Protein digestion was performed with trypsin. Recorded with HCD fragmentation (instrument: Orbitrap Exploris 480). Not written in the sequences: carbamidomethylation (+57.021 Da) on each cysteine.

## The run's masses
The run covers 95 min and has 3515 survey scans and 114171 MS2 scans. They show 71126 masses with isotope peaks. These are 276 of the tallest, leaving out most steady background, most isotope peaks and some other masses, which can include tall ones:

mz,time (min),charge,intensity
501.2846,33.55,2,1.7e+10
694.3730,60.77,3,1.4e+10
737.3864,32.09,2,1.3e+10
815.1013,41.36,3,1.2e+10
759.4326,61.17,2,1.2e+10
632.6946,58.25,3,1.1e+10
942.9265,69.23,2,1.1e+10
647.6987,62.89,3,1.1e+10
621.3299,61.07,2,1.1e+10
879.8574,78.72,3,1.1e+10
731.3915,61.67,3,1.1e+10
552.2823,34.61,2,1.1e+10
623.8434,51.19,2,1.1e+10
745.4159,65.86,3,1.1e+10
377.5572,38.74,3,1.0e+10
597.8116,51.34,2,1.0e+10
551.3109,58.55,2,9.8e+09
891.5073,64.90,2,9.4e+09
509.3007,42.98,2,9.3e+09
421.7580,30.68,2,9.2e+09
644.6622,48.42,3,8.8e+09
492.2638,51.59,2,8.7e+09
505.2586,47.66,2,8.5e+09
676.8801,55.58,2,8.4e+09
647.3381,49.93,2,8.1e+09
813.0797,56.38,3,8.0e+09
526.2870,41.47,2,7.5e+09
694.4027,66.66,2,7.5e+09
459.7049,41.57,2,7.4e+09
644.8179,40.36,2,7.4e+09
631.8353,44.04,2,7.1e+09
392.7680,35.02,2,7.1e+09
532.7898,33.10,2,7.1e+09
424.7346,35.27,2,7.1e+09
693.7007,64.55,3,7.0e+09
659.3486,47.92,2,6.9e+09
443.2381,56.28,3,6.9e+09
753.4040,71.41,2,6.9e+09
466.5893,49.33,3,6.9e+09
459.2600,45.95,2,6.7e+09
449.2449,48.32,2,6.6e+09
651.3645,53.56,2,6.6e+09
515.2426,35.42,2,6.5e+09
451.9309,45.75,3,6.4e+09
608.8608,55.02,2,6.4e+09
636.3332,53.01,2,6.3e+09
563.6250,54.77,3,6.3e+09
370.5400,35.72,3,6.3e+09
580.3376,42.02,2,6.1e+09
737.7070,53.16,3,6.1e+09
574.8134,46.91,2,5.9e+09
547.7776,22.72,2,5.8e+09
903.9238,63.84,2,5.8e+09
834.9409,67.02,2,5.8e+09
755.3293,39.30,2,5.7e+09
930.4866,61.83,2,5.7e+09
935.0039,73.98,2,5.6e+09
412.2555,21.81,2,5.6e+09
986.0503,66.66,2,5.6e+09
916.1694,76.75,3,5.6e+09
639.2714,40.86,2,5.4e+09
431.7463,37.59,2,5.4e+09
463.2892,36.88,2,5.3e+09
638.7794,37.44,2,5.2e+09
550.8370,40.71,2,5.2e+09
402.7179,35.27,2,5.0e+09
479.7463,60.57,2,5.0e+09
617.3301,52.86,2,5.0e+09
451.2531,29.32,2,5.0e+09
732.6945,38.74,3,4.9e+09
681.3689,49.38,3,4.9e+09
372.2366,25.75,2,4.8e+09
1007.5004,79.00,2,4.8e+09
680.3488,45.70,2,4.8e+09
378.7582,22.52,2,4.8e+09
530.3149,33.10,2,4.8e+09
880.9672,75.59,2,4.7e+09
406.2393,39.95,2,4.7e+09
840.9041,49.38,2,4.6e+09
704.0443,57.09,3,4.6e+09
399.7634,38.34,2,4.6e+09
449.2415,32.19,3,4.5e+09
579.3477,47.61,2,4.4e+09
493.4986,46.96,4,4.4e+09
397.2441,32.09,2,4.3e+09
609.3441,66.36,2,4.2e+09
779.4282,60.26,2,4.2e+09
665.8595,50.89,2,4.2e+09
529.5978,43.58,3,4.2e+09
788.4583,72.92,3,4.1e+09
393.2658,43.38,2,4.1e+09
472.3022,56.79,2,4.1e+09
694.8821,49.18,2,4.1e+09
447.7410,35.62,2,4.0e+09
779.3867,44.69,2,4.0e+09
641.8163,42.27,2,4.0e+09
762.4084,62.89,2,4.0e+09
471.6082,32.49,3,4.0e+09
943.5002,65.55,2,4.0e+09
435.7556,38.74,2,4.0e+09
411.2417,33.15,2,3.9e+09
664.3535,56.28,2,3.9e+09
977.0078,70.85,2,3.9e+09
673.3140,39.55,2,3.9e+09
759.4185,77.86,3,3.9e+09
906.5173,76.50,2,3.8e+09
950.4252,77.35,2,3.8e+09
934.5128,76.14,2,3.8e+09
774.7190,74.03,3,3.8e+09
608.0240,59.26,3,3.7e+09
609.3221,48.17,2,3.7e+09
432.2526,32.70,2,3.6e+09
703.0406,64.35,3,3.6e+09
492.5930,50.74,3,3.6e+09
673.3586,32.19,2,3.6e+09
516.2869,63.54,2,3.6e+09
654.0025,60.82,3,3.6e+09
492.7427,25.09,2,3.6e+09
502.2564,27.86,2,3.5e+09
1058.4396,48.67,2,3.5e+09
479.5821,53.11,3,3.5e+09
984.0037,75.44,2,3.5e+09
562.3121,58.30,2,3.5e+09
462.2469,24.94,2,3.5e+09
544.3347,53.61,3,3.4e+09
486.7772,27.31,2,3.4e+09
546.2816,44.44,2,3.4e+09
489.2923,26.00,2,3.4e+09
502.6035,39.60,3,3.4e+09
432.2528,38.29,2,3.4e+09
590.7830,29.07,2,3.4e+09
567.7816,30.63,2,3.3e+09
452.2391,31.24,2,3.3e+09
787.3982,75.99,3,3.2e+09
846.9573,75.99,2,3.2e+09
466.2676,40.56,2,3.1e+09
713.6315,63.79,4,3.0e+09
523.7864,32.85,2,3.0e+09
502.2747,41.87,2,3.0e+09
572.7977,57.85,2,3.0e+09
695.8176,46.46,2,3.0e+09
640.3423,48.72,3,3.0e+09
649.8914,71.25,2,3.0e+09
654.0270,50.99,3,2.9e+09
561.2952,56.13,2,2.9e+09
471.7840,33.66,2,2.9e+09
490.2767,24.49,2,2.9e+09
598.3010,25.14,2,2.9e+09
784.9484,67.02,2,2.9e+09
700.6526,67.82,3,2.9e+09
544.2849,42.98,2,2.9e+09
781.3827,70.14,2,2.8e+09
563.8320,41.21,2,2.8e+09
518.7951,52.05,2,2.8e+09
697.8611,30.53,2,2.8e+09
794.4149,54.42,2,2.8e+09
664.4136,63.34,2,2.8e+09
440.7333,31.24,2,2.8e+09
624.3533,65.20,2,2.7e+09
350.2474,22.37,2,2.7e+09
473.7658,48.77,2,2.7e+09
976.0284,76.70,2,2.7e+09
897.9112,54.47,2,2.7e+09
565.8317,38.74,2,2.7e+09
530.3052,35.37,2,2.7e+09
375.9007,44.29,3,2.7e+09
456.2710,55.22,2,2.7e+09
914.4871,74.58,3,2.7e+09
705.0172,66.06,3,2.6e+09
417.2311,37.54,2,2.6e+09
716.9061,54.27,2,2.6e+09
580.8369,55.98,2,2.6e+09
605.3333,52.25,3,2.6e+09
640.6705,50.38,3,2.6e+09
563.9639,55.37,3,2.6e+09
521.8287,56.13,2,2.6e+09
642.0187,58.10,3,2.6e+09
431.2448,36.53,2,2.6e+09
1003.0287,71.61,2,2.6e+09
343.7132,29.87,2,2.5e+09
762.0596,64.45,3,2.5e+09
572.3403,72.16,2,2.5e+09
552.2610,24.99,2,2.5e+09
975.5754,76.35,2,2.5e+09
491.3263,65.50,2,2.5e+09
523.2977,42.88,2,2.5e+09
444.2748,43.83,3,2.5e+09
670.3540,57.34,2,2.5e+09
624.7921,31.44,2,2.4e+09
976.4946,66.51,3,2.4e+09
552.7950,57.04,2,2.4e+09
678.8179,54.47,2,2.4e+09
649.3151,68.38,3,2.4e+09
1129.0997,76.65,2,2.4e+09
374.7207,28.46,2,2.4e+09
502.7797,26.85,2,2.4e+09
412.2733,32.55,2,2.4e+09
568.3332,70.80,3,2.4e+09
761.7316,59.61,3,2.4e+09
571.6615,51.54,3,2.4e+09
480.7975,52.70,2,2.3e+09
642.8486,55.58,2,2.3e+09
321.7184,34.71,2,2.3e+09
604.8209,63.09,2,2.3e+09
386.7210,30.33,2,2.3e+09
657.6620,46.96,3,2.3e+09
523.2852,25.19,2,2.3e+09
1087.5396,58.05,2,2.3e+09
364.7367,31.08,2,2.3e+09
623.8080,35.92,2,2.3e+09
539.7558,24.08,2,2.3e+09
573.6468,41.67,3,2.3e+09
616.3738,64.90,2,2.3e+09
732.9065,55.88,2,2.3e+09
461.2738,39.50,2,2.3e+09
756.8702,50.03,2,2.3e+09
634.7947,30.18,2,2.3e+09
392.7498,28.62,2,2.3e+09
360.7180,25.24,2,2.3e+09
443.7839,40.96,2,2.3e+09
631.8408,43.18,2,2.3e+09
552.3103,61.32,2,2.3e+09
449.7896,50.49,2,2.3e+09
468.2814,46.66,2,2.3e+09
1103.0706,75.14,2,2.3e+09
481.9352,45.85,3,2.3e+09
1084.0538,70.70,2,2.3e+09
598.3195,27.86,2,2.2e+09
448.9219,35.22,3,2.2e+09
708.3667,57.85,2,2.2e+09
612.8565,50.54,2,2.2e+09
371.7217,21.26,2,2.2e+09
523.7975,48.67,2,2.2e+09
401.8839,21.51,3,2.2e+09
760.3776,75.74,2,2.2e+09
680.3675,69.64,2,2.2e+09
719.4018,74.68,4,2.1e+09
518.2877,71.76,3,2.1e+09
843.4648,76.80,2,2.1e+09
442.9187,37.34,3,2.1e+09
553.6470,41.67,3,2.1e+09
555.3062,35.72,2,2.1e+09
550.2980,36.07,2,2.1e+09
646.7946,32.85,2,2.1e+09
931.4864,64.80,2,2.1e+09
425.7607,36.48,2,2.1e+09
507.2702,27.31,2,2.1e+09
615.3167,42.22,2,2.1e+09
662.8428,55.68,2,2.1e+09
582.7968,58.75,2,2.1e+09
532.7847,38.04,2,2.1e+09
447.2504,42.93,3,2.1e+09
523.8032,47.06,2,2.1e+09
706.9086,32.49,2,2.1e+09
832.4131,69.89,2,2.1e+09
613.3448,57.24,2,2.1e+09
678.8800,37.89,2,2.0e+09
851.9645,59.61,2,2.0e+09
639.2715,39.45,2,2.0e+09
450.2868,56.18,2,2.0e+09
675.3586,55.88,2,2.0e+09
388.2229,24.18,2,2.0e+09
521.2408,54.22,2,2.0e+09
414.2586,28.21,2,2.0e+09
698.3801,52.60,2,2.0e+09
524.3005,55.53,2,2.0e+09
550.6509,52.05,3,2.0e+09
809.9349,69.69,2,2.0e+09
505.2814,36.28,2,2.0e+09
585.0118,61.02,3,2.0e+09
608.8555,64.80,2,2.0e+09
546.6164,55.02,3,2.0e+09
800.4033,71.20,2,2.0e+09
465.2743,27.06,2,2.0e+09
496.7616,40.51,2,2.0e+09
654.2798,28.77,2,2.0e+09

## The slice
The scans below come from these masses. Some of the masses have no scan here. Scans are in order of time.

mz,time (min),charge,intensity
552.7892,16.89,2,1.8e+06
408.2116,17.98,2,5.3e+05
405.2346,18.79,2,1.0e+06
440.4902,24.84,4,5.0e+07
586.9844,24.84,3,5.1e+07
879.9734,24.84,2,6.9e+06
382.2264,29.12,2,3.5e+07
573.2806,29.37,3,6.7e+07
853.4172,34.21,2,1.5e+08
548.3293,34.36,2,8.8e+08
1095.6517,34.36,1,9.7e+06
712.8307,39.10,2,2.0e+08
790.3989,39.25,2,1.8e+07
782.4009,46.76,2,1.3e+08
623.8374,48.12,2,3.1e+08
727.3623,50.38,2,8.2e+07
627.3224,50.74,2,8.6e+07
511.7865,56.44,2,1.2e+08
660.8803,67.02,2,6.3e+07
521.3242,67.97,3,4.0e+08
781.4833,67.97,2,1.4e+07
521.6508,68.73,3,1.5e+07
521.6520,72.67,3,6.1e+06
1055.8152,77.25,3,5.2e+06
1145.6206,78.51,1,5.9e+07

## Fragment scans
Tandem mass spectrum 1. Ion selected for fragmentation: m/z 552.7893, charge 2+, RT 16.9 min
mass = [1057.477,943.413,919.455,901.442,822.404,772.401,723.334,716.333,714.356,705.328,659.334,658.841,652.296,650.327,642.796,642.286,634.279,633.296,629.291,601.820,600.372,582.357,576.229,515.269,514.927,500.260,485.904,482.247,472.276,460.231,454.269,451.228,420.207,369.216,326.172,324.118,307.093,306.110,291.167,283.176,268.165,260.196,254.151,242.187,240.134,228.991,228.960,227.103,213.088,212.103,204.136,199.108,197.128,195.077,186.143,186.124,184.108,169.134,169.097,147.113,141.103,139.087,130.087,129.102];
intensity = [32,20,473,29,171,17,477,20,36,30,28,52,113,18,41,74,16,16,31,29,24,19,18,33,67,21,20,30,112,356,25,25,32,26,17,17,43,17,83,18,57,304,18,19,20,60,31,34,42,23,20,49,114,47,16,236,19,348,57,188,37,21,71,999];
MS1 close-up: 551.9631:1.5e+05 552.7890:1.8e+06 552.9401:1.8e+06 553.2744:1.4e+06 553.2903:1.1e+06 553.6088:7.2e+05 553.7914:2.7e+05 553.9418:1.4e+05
Ranking:
- GKPVATMESGK, very strong
Fragment matches:
* 129.102 = y1-H2O
* 130.087 = y1-NH3
* 147.113 = y1
* 169.097 = b2-NH3
* 169.134 = int PV-CO
* 186.124 = b2
* 197.128 = int PV
* 204.136 = y2
* 268.165 = int PVA
* 283.176 = b3
* 291.167 = y3
* 369.216 = int PVAT
* 420.207 = y4
* 451.228 = b9 2+
* 460.231 = y9 2+
* 515.269 = y10-H2O 2+
* 652.296 = y6
* 705.328 = y7-H2O
* 723.334 = y7
* 822.404 = y8
* 901.442 = b9
* 919.455 = y9

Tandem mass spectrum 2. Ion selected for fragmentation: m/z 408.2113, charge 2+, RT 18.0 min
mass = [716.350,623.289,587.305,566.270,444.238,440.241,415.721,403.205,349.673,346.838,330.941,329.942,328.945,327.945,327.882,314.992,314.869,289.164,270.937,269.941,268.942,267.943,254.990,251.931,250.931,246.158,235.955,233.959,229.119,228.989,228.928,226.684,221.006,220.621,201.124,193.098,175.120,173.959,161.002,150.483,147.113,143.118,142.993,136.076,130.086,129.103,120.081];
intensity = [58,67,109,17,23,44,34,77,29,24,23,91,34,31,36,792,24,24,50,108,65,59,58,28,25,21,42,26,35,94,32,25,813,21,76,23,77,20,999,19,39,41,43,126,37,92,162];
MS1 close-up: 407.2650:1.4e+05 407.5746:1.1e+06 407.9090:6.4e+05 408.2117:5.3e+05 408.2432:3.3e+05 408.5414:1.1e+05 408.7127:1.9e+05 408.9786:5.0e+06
Ranking:
- VEFGHAR, strong
Fragment matches:
* 120.081 = immonium F
* 175.120 = y1
* 201.124 = a2
* 220.621 = y4 2+
* 229.119 = b2
* 246.158 = y2
* 349.673 = y6-H2O 2+
* 440.241 = y4
* 587.305 = y5
* 623.289 = b6-H2O
* 716.350 = y6

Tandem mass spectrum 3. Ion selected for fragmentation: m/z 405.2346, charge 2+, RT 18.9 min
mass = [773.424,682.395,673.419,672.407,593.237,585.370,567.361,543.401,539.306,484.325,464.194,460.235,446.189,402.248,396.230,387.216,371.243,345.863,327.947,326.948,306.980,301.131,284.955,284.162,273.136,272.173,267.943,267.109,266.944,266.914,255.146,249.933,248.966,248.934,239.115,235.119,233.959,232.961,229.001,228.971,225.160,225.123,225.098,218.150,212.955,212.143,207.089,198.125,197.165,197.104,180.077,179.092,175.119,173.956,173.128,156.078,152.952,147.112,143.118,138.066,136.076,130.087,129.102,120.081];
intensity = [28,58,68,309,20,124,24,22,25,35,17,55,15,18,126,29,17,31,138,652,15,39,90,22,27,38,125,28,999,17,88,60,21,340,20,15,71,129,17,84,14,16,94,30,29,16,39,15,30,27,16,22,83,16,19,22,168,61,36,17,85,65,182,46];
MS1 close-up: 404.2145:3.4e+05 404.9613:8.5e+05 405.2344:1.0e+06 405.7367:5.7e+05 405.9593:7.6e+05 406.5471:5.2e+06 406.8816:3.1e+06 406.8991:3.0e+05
Ranking:
- HSTLVPR, very strong
Fragment matches:
* 175.119 = y1
* 197.104 = a2
* 207.089 = b2-H2O
* 225.098 = b2
* 255.146 = y2-NH3
* 272.173 = y2
* 371.243 = y3
* 396.230 = prec-H2O 2+
* 484.325 = y4
* 567.361 = y5-H2O
* 585.370 = y5
* 672.407 = y6

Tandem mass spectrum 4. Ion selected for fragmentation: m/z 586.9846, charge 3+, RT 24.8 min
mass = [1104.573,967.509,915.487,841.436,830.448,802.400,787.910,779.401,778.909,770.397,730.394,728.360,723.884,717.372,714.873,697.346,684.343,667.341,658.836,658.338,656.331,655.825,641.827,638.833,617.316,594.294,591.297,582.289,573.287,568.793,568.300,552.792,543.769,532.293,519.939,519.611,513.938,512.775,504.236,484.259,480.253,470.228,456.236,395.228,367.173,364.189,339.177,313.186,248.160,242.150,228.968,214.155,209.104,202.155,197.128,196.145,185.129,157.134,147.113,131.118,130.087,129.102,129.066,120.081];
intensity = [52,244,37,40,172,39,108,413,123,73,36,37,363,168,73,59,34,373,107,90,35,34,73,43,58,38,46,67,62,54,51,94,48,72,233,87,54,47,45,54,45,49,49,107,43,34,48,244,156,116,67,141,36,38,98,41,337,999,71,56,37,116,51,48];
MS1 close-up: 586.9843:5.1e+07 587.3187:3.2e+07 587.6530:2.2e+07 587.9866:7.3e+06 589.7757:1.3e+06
Ranking:
- ALQIGTAHHLGQHFTK, very strong
Fragment matches:
* 120.081 = immonium F
* 129.102 = y1-H2O
* 130.087 = y1-NH3
* 147.113 = y1
* 157.134 = a2
* 185.129 = b2
* 209.104 = int AH
* 214.155 = int LQ-CO
* 242.150 = int LQ
* 248.160 = y2
* 313.186 = b3
* 367.173 = int GTAH
* 395.228 = y3
* 484.259 = y8 2+
* 532.293 = y4
* 552.792 = y9 2+
* 638.833 = y11 2+
* 658.338 = y12-H2O 2+
* 658.836 = y12-H2O 2+ isotope
* 667.341 = y12 2+
* 714.873 = y13-H2O 2+
* 717.372 = y6
* 723.884 = y13 2+
* 778.909 = y14-H2O 2+
* 779.401 = y14-NH3 2+
* 787.910 = y14 2+
* 830.448 = y7
* 967.509 = y8
* 1104.573 = y9

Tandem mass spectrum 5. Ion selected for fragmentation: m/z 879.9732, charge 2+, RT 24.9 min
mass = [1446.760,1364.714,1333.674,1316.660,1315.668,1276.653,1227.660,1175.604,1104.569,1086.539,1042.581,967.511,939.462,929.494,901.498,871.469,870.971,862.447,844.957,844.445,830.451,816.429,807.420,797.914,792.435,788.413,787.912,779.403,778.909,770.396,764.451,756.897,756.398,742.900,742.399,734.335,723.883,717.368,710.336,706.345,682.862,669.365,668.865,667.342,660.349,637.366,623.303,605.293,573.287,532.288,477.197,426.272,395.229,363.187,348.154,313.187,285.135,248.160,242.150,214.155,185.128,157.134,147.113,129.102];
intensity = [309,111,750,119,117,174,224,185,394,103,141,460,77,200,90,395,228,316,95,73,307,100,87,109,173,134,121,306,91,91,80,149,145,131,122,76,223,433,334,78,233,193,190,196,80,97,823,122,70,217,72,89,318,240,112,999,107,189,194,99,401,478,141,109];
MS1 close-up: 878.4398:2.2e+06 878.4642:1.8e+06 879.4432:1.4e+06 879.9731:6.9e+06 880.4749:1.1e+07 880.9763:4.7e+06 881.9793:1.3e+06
Same neutral mass as scan 4, in a different charge state and at about the same time. The peaks in common include that scan's y4, y6, y7, y8, y9, y12 2+, y13 2+ and y14 2+.
Ranking:
- ALQIGTAHHLGQHFTK, very strong
Fragment matches:
* 129.102 = y1-H2O
* 147.113 = y1
* 157.134 = a2
* 185.128 = b2
* 214.155 = int LQ-CO
* 242.150 = int LQ
* 248.160 = y2
* 285.135 = int HF
* 313.187 = b3
* 395.229 = y3
* 426.272 = b4
* 532.288 = y4
* 637.366 = b7-H2O
* 660.349 = y5
* 667.342 = y12 2+
* 682.862 = b13 2+
* 717.368 = y6
* 723.883 = y13 2+
* 756.398 = b14 2+
* 756.897 = b14 2+ isotope
* 778.909 = y14-H2O 2+
* 779.403 = y14-NH3 2+
* 787.912 = y14 2+
* 788.413 = y14 2+ isotope
* 792.435 = b8
* 797.914 = b15-H2O 2+
* 830.451 = y7
* 870.971 = prec-H2O 2+
* 871.469 = prec-H2O 2+ isotope
* 901.498 = a9
* 929.494 = b9
* 967.511 = y8
* 1042.581 = b10
* 1104.569 = y9
* 1175.604 = y10
* 1227.660 = b12
* 1276.653 = y11
* 1315.668 = y12-H2O
* 1316.660 = y12-NH3
* 1333.674 = y12
* 1364.714 = b13
* 1446.760 = y13

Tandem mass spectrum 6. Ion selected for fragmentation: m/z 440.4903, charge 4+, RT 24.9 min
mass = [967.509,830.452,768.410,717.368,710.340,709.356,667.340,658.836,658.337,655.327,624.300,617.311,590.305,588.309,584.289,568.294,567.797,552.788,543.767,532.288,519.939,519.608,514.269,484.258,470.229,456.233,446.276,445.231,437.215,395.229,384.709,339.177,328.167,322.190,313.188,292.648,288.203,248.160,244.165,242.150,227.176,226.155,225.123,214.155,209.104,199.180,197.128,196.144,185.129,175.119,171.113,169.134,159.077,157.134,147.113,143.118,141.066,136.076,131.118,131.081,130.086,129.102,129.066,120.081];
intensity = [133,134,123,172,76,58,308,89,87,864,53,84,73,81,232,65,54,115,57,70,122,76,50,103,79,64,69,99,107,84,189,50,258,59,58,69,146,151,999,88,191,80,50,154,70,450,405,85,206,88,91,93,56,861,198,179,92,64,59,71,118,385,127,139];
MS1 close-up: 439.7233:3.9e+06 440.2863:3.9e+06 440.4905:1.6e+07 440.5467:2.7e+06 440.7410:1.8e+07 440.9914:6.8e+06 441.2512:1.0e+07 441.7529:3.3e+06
The same neutral mass as scan 4, in a different charge state and at about the same time. Recurring here: that scan's y3, y4, y6, y7, y8, y8 2+, y9 2+ and y12 2+.
Ranking:
- ALQIGTAHHLGQHFTK, very strong
Fragment matches:
* 120.081 = immonium F
* 129.102 = y1-H2O
* 130.086 = y1-NH3
* 147.113 = y1
* 157.134 = a2
* 185.129 = b2
* 248.160 = y2
* 313.188 = b3
* 395.229 = y3
* 445.231 = y12 3+
* 484.258 = y8 2+
* 532.288 = y4
* 552.788 = y9 2+
* 588.309 = y10 2+
* 658.337 = y12-H2O 2+
* 658.836 = y12-H2O 2+ isotope
* 667.340 = y12 2+
* 717.368 = y6
* 830.452 = y7
* 967.509 = y8

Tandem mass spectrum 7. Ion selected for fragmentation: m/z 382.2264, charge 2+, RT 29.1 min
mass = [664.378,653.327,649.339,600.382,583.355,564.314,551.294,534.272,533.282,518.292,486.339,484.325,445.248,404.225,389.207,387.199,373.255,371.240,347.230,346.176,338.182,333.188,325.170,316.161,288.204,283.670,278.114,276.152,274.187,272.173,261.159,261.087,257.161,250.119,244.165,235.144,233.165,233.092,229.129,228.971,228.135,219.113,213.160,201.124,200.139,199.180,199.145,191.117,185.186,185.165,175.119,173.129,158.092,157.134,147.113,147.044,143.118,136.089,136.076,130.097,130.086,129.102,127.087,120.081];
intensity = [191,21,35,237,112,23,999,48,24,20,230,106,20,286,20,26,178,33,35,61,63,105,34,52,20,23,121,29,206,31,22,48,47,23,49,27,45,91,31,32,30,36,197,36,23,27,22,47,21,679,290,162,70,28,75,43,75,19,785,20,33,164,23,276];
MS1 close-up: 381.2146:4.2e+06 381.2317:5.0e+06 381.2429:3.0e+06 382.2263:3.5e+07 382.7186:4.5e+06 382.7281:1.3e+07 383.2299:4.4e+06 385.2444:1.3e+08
Ranking:
- VLFASAR, very strong
Fragment matches:
* 120.081 = immonium F
* 158.092 = y1-NH3
* 175.119 = y1
* 185.165 = a2
* 191.117 = int FA-CO
* 213.160 = b2
* 219.113 = int FA
* 229.129 = y2-NH3
* 233.165 = int LF-CO
* 261.159 = int LF
* 276.152 = y5 2+
* 316.161 = y3-NH3
* 333.188 = y3
* 387.199 = y4-NH3
* 404.225 = y4
* 518.292 = b5
* 533.282 = y5-H2O
* 534.272 = y5-NH3
* 551.294 = y5
* 664.378 = y6

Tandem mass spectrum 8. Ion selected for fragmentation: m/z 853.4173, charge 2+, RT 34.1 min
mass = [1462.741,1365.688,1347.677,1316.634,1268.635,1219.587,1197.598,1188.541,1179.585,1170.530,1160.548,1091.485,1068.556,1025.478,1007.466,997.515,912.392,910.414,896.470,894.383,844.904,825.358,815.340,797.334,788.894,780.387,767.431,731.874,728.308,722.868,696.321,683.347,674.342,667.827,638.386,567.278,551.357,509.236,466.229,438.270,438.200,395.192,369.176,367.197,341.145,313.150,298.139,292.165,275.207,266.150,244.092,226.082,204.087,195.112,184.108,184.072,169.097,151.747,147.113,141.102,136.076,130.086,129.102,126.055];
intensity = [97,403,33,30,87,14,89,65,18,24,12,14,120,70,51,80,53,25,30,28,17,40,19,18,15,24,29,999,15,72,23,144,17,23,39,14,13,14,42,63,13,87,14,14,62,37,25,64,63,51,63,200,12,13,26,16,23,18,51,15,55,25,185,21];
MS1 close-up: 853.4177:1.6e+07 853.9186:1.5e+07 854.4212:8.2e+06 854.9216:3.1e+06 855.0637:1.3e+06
Ranking:
- [+42.0106]-SNPPAEATEESIYKK, very strong
Fragment matches:
* 129.102 = y1-H2O
* 130.086 = y1-NH3
* 136.076 = immonium Y
* 141.102 = int PA-CO
* 147.113 = y1
* 169.097 = int PA
* 195.112 = int PP
* 226.082 = b2-H2O
* 244.092 = b2
* 266.150 = int PPA
* 275.207 = y2
* 292.165 = int YK
* 298.139 = int PAE
* 313.150 = a3
* 341.145 = b3
* 369.176 = int PAEA
* 395.192 = int PPAE
* 438.200 = b4
* 438.270 = y3
* 466.229 = int PPAEA
* 509.236 = b5
* 551.357 = y4
* 567.278 = int PPAEAT
* 638.386 = y5
* 674.342 = y12-H2O 2+
* 683.347 = y12 2+
* 722.868 = y13-H2O 2+
* 731.874 = y13 2+
* 767.431 = y6
* 780.387 = y14-NH3 2+
* 788.894 = y14 2+
* 844.904 = prec-NH3 2+
* 896.470 = y7
* 997.515 = y8
* 1068.556 = y9
* 1179.585 = y10-H2O
* 1197.598 = y10
* 1268.635 = y11
* 1347.677 = y12-H2O
* 1365.688 = y12
* 1462.741 = y13

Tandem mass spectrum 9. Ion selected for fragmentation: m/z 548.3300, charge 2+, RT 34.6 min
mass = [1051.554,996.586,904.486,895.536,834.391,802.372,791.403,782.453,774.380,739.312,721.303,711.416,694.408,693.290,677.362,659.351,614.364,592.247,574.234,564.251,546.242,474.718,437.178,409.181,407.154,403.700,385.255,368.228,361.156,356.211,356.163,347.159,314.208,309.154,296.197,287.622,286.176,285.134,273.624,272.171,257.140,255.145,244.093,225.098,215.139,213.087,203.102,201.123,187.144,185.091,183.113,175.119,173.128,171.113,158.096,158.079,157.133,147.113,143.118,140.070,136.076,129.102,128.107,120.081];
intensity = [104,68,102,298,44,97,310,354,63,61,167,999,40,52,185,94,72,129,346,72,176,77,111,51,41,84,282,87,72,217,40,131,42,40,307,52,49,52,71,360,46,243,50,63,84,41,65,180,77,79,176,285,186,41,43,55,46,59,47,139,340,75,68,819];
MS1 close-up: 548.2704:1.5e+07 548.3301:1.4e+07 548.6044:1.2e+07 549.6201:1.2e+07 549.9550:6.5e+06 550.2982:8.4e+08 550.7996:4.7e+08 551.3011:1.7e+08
Ranking:
- VTLAPTQPIR, very strong
Fragment matches:
* 173.128 = a2
* 175.119 = y1
* 183.113 = b2-H2O
* 201.123 = b2
* 286.176 = int TLA
* 296.197 = b3-H2O
* 314.208 = b3
* 356.211 = y6 2+
* 368.228 = y3-NH3
* 385.255 = y3
* 614.364 = y5
* 782.453 = y7
* 895.536 = y8
* 996.586 = y9

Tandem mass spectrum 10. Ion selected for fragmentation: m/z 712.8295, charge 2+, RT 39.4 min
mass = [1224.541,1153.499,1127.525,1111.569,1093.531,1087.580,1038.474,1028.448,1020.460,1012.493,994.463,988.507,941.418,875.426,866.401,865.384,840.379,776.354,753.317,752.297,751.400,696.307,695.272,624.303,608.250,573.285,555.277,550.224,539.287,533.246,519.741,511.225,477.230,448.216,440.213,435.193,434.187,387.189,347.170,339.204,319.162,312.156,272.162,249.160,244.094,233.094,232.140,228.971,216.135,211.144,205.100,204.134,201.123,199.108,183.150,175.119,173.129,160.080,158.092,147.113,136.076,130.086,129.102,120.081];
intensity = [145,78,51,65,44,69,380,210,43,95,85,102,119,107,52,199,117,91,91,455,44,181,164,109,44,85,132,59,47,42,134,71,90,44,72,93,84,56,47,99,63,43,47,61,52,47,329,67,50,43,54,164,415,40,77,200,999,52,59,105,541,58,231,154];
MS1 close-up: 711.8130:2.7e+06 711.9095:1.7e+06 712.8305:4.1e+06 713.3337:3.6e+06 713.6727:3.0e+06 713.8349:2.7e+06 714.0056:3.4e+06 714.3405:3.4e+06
Ranking:
- SIADPTSEFSQDK, very strong
Fragment matches:
* 120.081 = immonium F
* 129.102 = y1-H2O
* 130.086 = y1-NH3
* 147.113 = y1
* 173.129 = a2
* 201.123 = b2
* 272.162 = b3
* 387.189 = b4
* 477.230 = y4
* 511.225 = y9-NH3 2+
* 519.741 = y9 2+
* 624.303 = y5
* 840.379 = y7
* 941.418 = y8
* 1020.460 = y9-H2O
* 1038.474 = y9
* 1153.499 = y10
* 1224.541 = y11

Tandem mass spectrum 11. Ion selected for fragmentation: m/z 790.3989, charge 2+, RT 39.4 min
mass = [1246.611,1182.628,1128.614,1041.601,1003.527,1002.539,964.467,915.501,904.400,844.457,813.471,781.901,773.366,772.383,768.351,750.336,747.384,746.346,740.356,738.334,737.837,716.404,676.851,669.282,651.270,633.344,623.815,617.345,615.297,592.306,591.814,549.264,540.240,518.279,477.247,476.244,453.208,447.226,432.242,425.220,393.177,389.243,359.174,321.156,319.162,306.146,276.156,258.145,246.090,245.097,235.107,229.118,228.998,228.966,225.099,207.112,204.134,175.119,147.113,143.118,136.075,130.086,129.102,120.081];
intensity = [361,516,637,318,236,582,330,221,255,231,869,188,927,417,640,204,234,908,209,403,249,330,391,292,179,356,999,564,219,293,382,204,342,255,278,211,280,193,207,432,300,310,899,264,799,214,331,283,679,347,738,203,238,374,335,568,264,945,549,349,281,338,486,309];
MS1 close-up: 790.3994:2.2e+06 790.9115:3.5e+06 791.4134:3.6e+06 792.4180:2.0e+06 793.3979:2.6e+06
Ranking:
- SFVPM[+15.9949]SAQVAVQSGR, very strong
Fragment matches:
* 120.081 = immonium F
* 175.119 = y1
* 207.112 = a2
* 235.107 = b2
* 447.226 = y4
* 591.814 = y12-CH4SO 2+
* 615.297 = y12-NH3 2+
* 617.345 = y6
* 623.815 = y12 2+
* 716.404 = y7
* 844.457 = y8
* 915.501 = y9
* 1002.539 = y10
* 1182.628 = y12-CH4SO
* 1246.611 = y12

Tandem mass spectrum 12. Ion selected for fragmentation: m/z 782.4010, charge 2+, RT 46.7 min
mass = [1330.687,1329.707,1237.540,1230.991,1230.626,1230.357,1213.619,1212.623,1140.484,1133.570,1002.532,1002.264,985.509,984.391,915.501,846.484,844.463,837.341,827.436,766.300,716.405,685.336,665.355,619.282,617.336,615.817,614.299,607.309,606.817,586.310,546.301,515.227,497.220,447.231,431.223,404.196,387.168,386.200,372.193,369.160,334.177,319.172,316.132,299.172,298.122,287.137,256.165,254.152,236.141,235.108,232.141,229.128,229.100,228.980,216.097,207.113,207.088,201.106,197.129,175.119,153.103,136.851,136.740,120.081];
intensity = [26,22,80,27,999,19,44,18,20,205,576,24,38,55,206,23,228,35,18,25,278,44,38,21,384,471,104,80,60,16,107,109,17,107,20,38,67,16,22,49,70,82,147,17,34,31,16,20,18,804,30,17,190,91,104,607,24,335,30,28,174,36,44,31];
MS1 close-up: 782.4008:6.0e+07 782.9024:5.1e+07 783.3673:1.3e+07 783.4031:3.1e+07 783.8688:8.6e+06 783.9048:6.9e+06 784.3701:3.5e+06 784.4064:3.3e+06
Compared with scan 11, this peptide measures about 16.00 Da lighter. The peaks in common include scan 11's b2, y1, y4, y6, y7, y8, y9 and y10. Shifted by that mass, divided by the ion's charge: that scan's y12 to 1230.626, y12 2+ to 615.817.
Ranking:
- SFVPMSAQVAVQSGR, very strong
Fragment matches:
* 120.081 = immonium F
* 175.119 = y1
* 197.129 = int VP
* 201.106 = int PM-CO
* 207.113 = a2
* 216.097 = int QS
* 229.100 = int PM
* 232.141 = y2
* 235.108 = b2
* 287.137 = int SAQ
* 298.122 = int PMS-H2O
* 299.172 = int AQV
* 316.132 = int PMS
* 319.172 = y3
* 334.177 = b3
* 387.168 = int PMSA
* 447.231 = y4
* 515.227 = int PMSAQ
* 546.301 = y5
* 606.817 = y12-H2O 2+
* 607.309 = y12-NH3 2+
* 614.299 = int PMSAQV
* 615.817 = y12 2+
* 617.336 = y6
* 665.355 = y13 2+
* 716.405 = y7
* 827.436 = y8-NH3
* 844.463 = y8
* 915.501 = y9
* 985.509 = y10-NH3
* 1002.532 = y10
* 1133.570 = y11
* 1212.623 = y12-H2O
* 1230.626 = y12

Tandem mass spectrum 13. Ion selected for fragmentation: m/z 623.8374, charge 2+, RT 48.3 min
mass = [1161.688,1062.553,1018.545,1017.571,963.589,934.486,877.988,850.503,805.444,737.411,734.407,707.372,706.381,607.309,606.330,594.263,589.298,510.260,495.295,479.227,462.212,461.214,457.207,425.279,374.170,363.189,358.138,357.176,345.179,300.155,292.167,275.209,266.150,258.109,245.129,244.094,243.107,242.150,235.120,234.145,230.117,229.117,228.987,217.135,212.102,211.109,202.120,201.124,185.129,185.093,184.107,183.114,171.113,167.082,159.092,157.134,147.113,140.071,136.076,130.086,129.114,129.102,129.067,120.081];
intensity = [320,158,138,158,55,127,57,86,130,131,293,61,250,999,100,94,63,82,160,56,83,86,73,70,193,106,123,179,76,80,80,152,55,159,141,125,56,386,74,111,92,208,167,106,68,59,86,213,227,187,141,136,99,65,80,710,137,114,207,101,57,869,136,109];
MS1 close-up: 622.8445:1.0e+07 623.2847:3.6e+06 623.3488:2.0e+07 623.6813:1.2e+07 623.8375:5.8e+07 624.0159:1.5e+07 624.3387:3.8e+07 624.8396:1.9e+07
Ranking:
- ALGAEVVPFESK, very strong
Fragment matches:
* 120.081 = immonium F
* 129.102 = y1-H2O
* 130.086 = y1-NH3
* 147.113 = y1
* 157.134 = a2
* 185.129 = b2
* 234.145 = y2
* 242.150 = b3
* 258.109 = int GAE
* 300.155 = int AEV
* 345.179 = y3-H2O
* 357.176 = int GAEV
* 363.189 = y3
* 374.170 = int PFE
* 510.260 = y4
* 589.298 = y5-H2O
* 607.309 = y5
* 706.381 = y6
* 737.411 = b8
* 805.444 = y7
* 934.486 = y8
* 1062.553 = y10

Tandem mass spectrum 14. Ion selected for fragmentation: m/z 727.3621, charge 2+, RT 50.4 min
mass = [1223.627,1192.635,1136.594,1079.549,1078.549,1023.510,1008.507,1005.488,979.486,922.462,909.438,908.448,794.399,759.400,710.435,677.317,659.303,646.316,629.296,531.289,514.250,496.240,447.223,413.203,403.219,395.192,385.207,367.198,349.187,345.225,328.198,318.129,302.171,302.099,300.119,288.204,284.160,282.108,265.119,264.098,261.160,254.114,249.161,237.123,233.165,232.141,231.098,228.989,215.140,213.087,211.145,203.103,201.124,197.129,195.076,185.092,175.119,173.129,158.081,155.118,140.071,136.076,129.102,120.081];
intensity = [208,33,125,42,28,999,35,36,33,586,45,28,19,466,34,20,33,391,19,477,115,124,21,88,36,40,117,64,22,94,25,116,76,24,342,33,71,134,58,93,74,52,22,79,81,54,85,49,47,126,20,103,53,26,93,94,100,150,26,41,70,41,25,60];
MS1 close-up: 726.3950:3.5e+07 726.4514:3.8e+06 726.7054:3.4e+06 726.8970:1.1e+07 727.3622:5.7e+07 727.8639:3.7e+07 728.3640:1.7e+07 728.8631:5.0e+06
Ranking:
- ETSITYIDGELGR, very strong
Fragment matches:
* 136.076 = immonium Y
* 173.129 = int SI-CO
* 175.119 = y1
* 197.129 = int IT-H2O
* 201.124 = int SI
* 203.103 = a2
* 213.087 = b2-H2O
* 215.140 = int IT
* 231.098 = b2
* 232.141 = y2
* 237.123 = int TY-CO
* 265.119 = int TY
* 284.160 = int TSI-H2O
* 300.119 = b3-H2O
* 302.099 = int DGE
* 302.171 = int TSI
* 318.129 = b3
* 328.198 = y3-NH3
* 345.225 = y3
* 403.219 = int TSIT
* 413.203 = b4-H2O
* 514.250 = b5-H2O
* 531.289 = y5
* 646.316 = y6
* 677.317 = b6-H2O
* 759.400 = y7
* 922.462 = y8
* 1023.510 = y9
* 1136.594 = y10
* 1223.627 = y11

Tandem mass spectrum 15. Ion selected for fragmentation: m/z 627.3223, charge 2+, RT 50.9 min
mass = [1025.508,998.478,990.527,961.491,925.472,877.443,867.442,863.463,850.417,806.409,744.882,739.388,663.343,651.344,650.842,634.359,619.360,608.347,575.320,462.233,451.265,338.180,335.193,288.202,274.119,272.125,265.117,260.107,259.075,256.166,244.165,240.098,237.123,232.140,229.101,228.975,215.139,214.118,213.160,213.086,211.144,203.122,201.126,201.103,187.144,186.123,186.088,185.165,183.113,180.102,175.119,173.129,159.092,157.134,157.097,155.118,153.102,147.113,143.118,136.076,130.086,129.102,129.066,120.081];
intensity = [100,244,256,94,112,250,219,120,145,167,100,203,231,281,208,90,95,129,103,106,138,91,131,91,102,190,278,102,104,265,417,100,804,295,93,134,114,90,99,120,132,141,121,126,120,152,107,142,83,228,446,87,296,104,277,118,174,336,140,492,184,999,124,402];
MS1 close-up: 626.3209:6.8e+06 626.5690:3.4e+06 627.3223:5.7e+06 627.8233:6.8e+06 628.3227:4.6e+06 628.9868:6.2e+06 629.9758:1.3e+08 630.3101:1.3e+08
Ranking:
- GVVMQMYNAIK, very strong
Fragment matches:
* 129.102 = a2
* 130.086 = y1-NH3
* 136.076 = immonium Y
* 147.113 = y1
* 157.097 = b2
* 256.166 = b3
* 462.233 = int YNAI
* 608.347 = y5
* 739.388 = y6
* 850.417 = y7-NH3
* 867.442 = y7
* 998.478 = y8

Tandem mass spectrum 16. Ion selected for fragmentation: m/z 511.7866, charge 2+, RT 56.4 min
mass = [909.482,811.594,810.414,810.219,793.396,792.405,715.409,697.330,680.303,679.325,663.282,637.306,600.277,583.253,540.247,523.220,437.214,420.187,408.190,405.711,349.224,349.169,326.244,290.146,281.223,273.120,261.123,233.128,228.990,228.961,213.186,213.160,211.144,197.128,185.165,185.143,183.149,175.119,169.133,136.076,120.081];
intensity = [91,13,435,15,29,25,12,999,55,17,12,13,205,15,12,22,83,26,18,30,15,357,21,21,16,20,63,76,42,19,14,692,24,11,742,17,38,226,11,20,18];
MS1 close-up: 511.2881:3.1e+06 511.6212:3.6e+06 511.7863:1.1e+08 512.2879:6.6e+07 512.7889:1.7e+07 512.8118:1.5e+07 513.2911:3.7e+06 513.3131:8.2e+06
Ranking:
- IVLPYFDR, very strong
Fragment matches:
* 120.081 = immonium F
* 136.076 = immonium Y
* 175.119 = y1
* 183.149 = int LP-CO
* 185.165 = a2
* 211.144 = int LP
* 213.160 = b2
* 233.128 = int PY-CO
* 261.123 = int PY
* 273.120 = y2-NH3
* 290.146 = y2
* 326.244 = b3
* 349.169 = y5 2+
* 405.711 = y6 2+
* 408.190 = int PYF
* 420.187 = y3-NH3
* 437.214 = y3
* 523.220 = int PYFD
* 583.253 = y4-NH3
* 600.277 = y4
* 679.325 = y5-H2O
* 680.303 = y5-NH3
* 697.330 = y5
* 792.405 = y6-H2O
* 793.396 = y6-NH3
* 810.414 = y6
* 909.482 = y7

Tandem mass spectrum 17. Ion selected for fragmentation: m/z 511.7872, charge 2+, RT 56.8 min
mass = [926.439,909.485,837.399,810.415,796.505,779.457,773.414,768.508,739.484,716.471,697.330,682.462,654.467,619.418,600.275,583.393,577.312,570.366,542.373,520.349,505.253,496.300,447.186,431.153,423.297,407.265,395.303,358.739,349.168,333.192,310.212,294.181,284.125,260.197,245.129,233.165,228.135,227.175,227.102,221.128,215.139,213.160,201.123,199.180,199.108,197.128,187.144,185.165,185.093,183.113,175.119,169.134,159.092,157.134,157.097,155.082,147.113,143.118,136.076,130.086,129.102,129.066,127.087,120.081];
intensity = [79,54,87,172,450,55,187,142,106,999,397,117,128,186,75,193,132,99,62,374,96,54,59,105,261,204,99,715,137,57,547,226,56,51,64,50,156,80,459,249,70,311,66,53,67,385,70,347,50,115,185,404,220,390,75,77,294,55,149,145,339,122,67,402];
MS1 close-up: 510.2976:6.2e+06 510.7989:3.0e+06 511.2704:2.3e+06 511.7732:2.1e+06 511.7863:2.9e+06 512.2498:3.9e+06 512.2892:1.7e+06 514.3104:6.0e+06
The same precursor as scan 16 and at about the same time. Recurring here: that scan's b2, y1, y4, y5, y5 2+, y6 and y7.
Ranking:
- IVLPYFDR, very strong
Fragment matches:
* 120.081 = immonium F
* 136.076 = immonium Y
* 175.119 = y1
* 185.165 = a2
* 213.160 = b2
* 310.212 = int VLP
* 349.168 = y5 2+
* 395.303 = a4
* 423.297 = b4
* 600.275 = y4
* 697.330 = y5
* 810.415 = y6
* 909.485 = y7

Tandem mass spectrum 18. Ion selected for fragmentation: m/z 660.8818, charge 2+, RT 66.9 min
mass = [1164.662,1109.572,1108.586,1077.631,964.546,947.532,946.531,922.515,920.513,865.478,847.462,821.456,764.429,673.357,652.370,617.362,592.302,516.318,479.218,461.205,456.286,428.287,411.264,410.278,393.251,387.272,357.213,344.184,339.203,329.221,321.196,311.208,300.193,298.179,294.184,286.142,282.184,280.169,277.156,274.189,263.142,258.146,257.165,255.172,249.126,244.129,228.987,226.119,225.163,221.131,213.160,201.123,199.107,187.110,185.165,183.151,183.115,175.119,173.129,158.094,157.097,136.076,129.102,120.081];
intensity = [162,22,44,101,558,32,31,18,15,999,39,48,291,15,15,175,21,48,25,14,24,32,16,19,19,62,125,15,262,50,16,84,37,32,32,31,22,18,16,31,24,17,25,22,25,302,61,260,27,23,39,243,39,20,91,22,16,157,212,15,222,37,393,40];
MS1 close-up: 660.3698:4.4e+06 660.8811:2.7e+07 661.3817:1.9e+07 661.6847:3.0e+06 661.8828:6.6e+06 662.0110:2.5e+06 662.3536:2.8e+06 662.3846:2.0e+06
Ranking:
- GVSLVTFTEIVR, very strong
Fragment matches:
* 120.081 = immonium F
* 129.102 = a2
* 157.097 = b2
* 158.094 = y1-NH3
* 173.129 = int SL-CO
* 175.119 = y1
* 183.115 = int SL-H2O
* 185.165 = int LV-CO
* 201.123 = int SL
* 213.160 = int LV
* 226.119 = b3-H2O
* 244.129 = b3
* 274.189 = y2
* 282.184 = int VSL-H2O
* 300.193 = int VSL
* 329.221 = a4
* 339.203 = b4-H2O
* 344.184 = int TEI
* 357.213 = b4
* 387.272 = y3
* 428.287 = a5
* 456.286 = b5
* 516.318 = y4
* 617.362 = y5
* 652.370 = prec-NH3 2+
* 764.429 = y6
* 847.462 = y7-H2O
* 865.478 = y7
* 946.531 = y8-H2O
* 947.532 = y8-H2O isotope
* 964.546 = y8
* 1077.631 = y9
* 1164.662 = y10

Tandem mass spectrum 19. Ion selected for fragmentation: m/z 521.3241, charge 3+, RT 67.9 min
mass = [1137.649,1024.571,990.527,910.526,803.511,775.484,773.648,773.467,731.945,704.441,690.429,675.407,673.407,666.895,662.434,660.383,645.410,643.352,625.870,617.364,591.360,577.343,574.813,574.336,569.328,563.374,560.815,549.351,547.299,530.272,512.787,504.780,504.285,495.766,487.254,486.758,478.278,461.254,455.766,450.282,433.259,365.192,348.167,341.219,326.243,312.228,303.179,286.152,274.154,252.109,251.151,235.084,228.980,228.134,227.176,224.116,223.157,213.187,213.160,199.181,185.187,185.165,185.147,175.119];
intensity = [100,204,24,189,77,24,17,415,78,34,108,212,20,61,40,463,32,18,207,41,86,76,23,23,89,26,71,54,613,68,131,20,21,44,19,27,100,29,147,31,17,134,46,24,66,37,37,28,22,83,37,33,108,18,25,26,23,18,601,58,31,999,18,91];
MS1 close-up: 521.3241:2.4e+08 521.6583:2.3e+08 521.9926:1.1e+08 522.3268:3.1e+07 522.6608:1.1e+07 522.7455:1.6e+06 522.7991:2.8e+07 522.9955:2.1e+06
Ranking:
- VLVLLNHLLPFQR, very strong
Fragment matches:
* 175.119 = y1
* 185.165 = a2
* 199.181 = int LL-CO
* 213.160 = b2
* 223.157 = int HL-CO
* 224.116 = int NH-CO
* 227.176 = int LL
* 228.134 = int LN
* 251.151 = int HL
* 252.109 = int NH
* 274.154 = y4 2+
* 286.152 = y2-NH3
* 303.179 = y2
* 312.228 = b3
* 326.243 = int LVL
* 341.219 = int LLN
* 365.192 = int LNH
* 455.766 = y7 2+
* 478.278 = int LLNH
* 512.787 = y8 2+
* 530.272 = y4-NH3
* 547.299 = y4
* 560.815 = y9-NH3 2+
* 569.328 = y9 2+
* 617.364 = y10-NH3 2+
* 625.870 = y10 2+
* 643.352 = y5-NH3
* 660.383 = y5
* 666.895 = y11-NH3 2+
* 675.407 = y11 2+
* 731.945 = y12 2+
* 773.467 = y6
* 910.526 = y7
* 1024.571 = y8
* 1137.649 = y9

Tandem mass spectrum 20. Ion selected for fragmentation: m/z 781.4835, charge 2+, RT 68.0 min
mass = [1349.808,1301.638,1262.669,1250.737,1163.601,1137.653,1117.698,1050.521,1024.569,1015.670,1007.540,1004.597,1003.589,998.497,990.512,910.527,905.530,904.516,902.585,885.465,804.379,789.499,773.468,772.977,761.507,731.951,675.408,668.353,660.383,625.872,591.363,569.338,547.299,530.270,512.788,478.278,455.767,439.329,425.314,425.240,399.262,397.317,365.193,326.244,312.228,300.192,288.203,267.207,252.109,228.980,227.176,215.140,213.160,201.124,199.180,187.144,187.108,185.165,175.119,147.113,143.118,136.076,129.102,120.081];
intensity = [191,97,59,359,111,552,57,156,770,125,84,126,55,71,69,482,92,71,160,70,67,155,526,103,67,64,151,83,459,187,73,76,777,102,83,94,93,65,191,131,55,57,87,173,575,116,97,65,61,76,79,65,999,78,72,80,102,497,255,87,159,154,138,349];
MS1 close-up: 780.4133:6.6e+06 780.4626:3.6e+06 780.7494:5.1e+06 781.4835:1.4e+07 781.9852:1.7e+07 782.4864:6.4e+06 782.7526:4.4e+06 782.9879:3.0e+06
Same neutral mass as scan 19, at another charge and at about the same time. Shared peaks include that scan's y7, y7 2+, y8, y8 2+, y9, y10 2+, y11 2+ and y12 2+.
Ranking:
- VLVLLNHLLPFQR, very strong
Fragment matches:
* 120.081 = immonium F
* 175.119 = y1
* 185.165 = a2
* 199.180 = int LL-CO
* 213.160 = b2
* 227.176 = int LL
* 252.109 = int NH
* 312.228 = b3
* 326.244 = int LVL
* 365.193 = int LNH
* 397.317 = a4
* 425.314 = b4
* 439.329 = int LVLL
* 455.767 = y7 2+
* 478.278 = int LLNH
* 512.788 = y8 2+
* 530.270 = y4-NH3
* 547.299 = y4
* 625.872 = y10 2+
* 660.383 = y5
* 675.408 = y11 2+
* 731.951 = y12 2+
* 761.507 = a7
* 772.977 = prec-NH3 2+
* 773.468 = y6
* 789.499 = b7
* 902.585 = b8
* 910.527 = y7
* 1007.540 = y8-NH3
* 1015.670 = b9
* 1024.569 = y8
* 1137.653 = y9
* 1250.737 = y10
* 1349.808 = y11

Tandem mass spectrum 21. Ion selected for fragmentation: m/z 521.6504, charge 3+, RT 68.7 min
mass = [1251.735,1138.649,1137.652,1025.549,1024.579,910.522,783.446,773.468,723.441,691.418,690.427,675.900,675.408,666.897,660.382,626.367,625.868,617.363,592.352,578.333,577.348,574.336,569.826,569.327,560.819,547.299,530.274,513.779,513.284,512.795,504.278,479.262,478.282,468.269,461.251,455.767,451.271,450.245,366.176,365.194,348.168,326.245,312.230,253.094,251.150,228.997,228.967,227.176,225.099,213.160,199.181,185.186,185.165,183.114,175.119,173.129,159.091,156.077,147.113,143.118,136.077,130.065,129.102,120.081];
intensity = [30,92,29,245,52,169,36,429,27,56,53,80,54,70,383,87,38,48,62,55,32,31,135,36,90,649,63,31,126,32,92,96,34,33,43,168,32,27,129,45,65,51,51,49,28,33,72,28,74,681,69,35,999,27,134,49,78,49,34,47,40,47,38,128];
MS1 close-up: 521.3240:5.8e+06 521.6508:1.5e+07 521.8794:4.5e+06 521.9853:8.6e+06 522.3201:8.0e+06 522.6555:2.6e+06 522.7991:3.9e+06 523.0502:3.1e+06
Against scan 20, the neutral mass is about 0.98 Da heavier. Recurring here: scan 20's b2, b3, y1, y4, y5, y6, y7 and y7 2+. Shifted by that mass, divided by the ion's charge: scan 20's y8 to 1025.549, y8 2+ to 513.284, y9 to 1138.649, y10 to 1251.735, y10 2+ to 626.367.
Ranking:
- VLVLLN[+0.9840]HLLPFQR, very strong
Fragment matches:
* 120.081 = immonium F
* 175.119 = y1
* 185.165 = a2
* 199.181 = int LL-CO
* 213.160 = b2
* 225.099 = int N[+0.9840]H-CO
* 227.176 = int LL
* 251.150 = int HL
* 253.094 = int N[+0.9840]H
* 312.230 = b3
* 326.245 = int LVL
* 366.176 = int LN[+0.9840]H
* 450.245 = y3
* 455.767 = y7 2+
* 479.262 = int LLN[+0.9840]H
* 513.284 = y8 2+
* 530.274 = y4-NH3
* 547.299 = y4
* 569.826 = y9 2+
* 626.367 = y10 2+
* 660.382 = y5
* 675.900 = y11 2+
* 773.468 = y6
* 910.522 = y7
* 1025.549 = y8
* 1138.649 = y9
* 1251.735 = y10

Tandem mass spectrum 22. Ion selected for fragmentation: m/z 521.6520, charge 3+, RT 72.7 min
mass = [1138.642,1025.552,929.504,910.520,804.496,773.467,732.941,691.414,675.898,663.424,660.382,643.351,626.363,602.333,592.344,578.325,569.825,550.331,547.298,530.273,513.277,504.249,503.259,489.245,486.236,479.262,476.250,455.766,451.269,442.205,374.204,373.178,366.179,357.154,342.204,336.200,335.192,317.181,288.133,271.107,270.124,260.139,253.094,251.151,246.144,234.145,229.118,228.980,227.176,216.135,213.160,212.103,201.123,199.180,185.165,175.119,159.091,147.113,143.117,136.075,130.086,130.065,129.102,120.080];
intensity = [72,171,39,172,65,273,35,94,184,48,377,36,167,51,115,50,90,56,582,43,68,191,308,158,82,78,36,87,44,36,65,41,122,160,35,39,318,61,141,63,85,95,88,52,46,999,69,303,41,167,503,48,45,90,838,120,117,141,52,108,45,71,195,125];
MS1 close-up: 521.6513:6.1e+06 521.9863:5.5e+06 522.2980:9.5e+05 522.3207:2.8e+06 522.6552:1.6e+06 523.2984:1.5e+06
Same precursor as scan 21, but 4 min later. Recurring here: scan 21's y7, y7 2+, y8, y8 2+, y9, y9 2+, y10 2+ and y11 2+.
Ranking:
- VLVLLN[+0.9840]HLLPFQR, very strong
Fragment matches:
* 120.080 = immonium F
* 175.119 = y1
* 185.165 = a2
* 199.180 = int LL-CO
* 201.123 = int LN[+0.9840]-CO
* 213.160 = b2
* 227.176 = int LL
* 229.118 = int LN[+0.9840]
* 251.151 = int HL
* 253.094 = int N[+0.9840]H
* 342.204 = int LLN[+0.9840]
* 366.179 = int LN[+0.9840]H
* 455.766 = y7 2+
* 479.262 = int LLN[+0.9840]H
* 513.277 = y8 2+
* 530.273 = y4-NH3
* 547.298 = y4
* 569.825 = y9 2+
* 626.363 = y10 2+
* 643.351 = y5-NH3
* 660.382 = y5
* 675.898 = y11 2+
* 773.467 = y6
* 910.520 = y7
* 1025.552 = y8
* 1138.642 = y9

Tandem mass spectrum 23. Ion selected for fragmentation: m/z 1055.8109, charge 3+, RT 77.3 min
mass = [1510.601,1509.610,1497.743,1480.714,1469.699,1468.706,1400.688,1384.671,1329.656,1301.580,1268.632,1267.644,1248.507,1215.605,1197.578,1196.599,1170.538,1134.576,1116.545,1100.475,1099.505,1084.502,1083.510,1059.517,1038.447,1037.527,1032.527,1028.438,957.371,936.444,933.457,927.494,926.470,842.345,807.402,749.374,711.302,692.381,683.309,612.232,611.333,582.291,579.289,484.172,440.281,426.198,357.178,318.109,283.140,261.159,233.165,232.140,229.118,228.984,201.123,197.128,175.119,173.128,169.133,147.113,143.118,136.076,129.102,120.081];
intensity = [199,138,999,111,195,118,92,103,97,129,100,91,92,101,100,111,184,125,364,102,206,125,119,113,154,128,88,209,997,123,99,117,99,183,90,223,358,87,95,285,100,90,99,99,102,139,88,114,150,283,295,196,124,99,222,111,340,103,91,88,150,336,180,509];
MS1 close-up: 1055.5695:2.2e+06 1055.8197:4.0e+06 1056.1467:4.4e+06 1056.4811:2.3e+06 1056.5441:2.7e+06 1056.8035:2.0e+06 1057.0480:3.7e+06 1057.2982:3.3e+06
Ranking:
- DVEYATVHDCFTIAEIMAYEDLGFAER, strong
Fragment matches:
* 120.081 = immonium F
* 136.076 = immonium Y
* 175.119 = y1
* 579.289 = y5
* 807.402 = y7
* 936.444 = y8
* 1099.505 = y9
* 1170.538 = y10
* 1301.580 = y11

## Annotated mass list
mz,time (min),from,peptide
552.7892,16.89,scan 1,GKPVATMESGK
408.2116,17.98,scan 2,VEFGHAR
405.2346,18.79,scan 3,HSTLVPR
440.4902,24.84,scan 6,ALQIGTAHHLGQHFTK
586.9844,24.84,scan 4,ALQIGTAHHLGQHFTK
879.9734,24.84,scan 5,ALQIGTAHHLGQHFTK
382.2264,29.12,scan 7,VLFASAR
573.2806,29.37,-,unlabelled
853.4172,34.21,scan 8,[+42.0106]-SNPPAEATEESIYKK
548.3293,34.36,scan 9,VTLAPTQPIR
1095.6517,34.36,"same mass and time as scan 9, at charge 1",VTLAPTQPIR
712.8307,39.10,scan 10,SIADPTSEFSQDK
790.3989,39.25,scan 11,SFVPM[+15.9949]SAQVAVQSGR
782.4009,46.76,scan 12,SFVPMSAQVAVQSGR
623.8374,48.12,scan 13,ALGAEVVPFESK
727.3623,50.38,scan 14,ETSITYIDGELGR
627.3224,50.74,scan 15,GVVMQMYNAIK
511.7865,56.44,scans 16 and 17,IVLPYFDR
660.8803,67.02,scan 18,GVSLVTFTEIVR
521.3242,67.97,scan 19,VLVLLNHLLPFQR
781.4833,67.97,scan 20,VLVLLNHLLPFQR
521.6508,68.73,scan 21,VLVLLN[+0.9840]HLLPFQR
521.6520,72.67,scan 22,VLVLLN[+0.9840]HLLPFQR
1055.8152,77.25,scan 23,DVEYATVHDCFTIAEIMAYEDLGFAER
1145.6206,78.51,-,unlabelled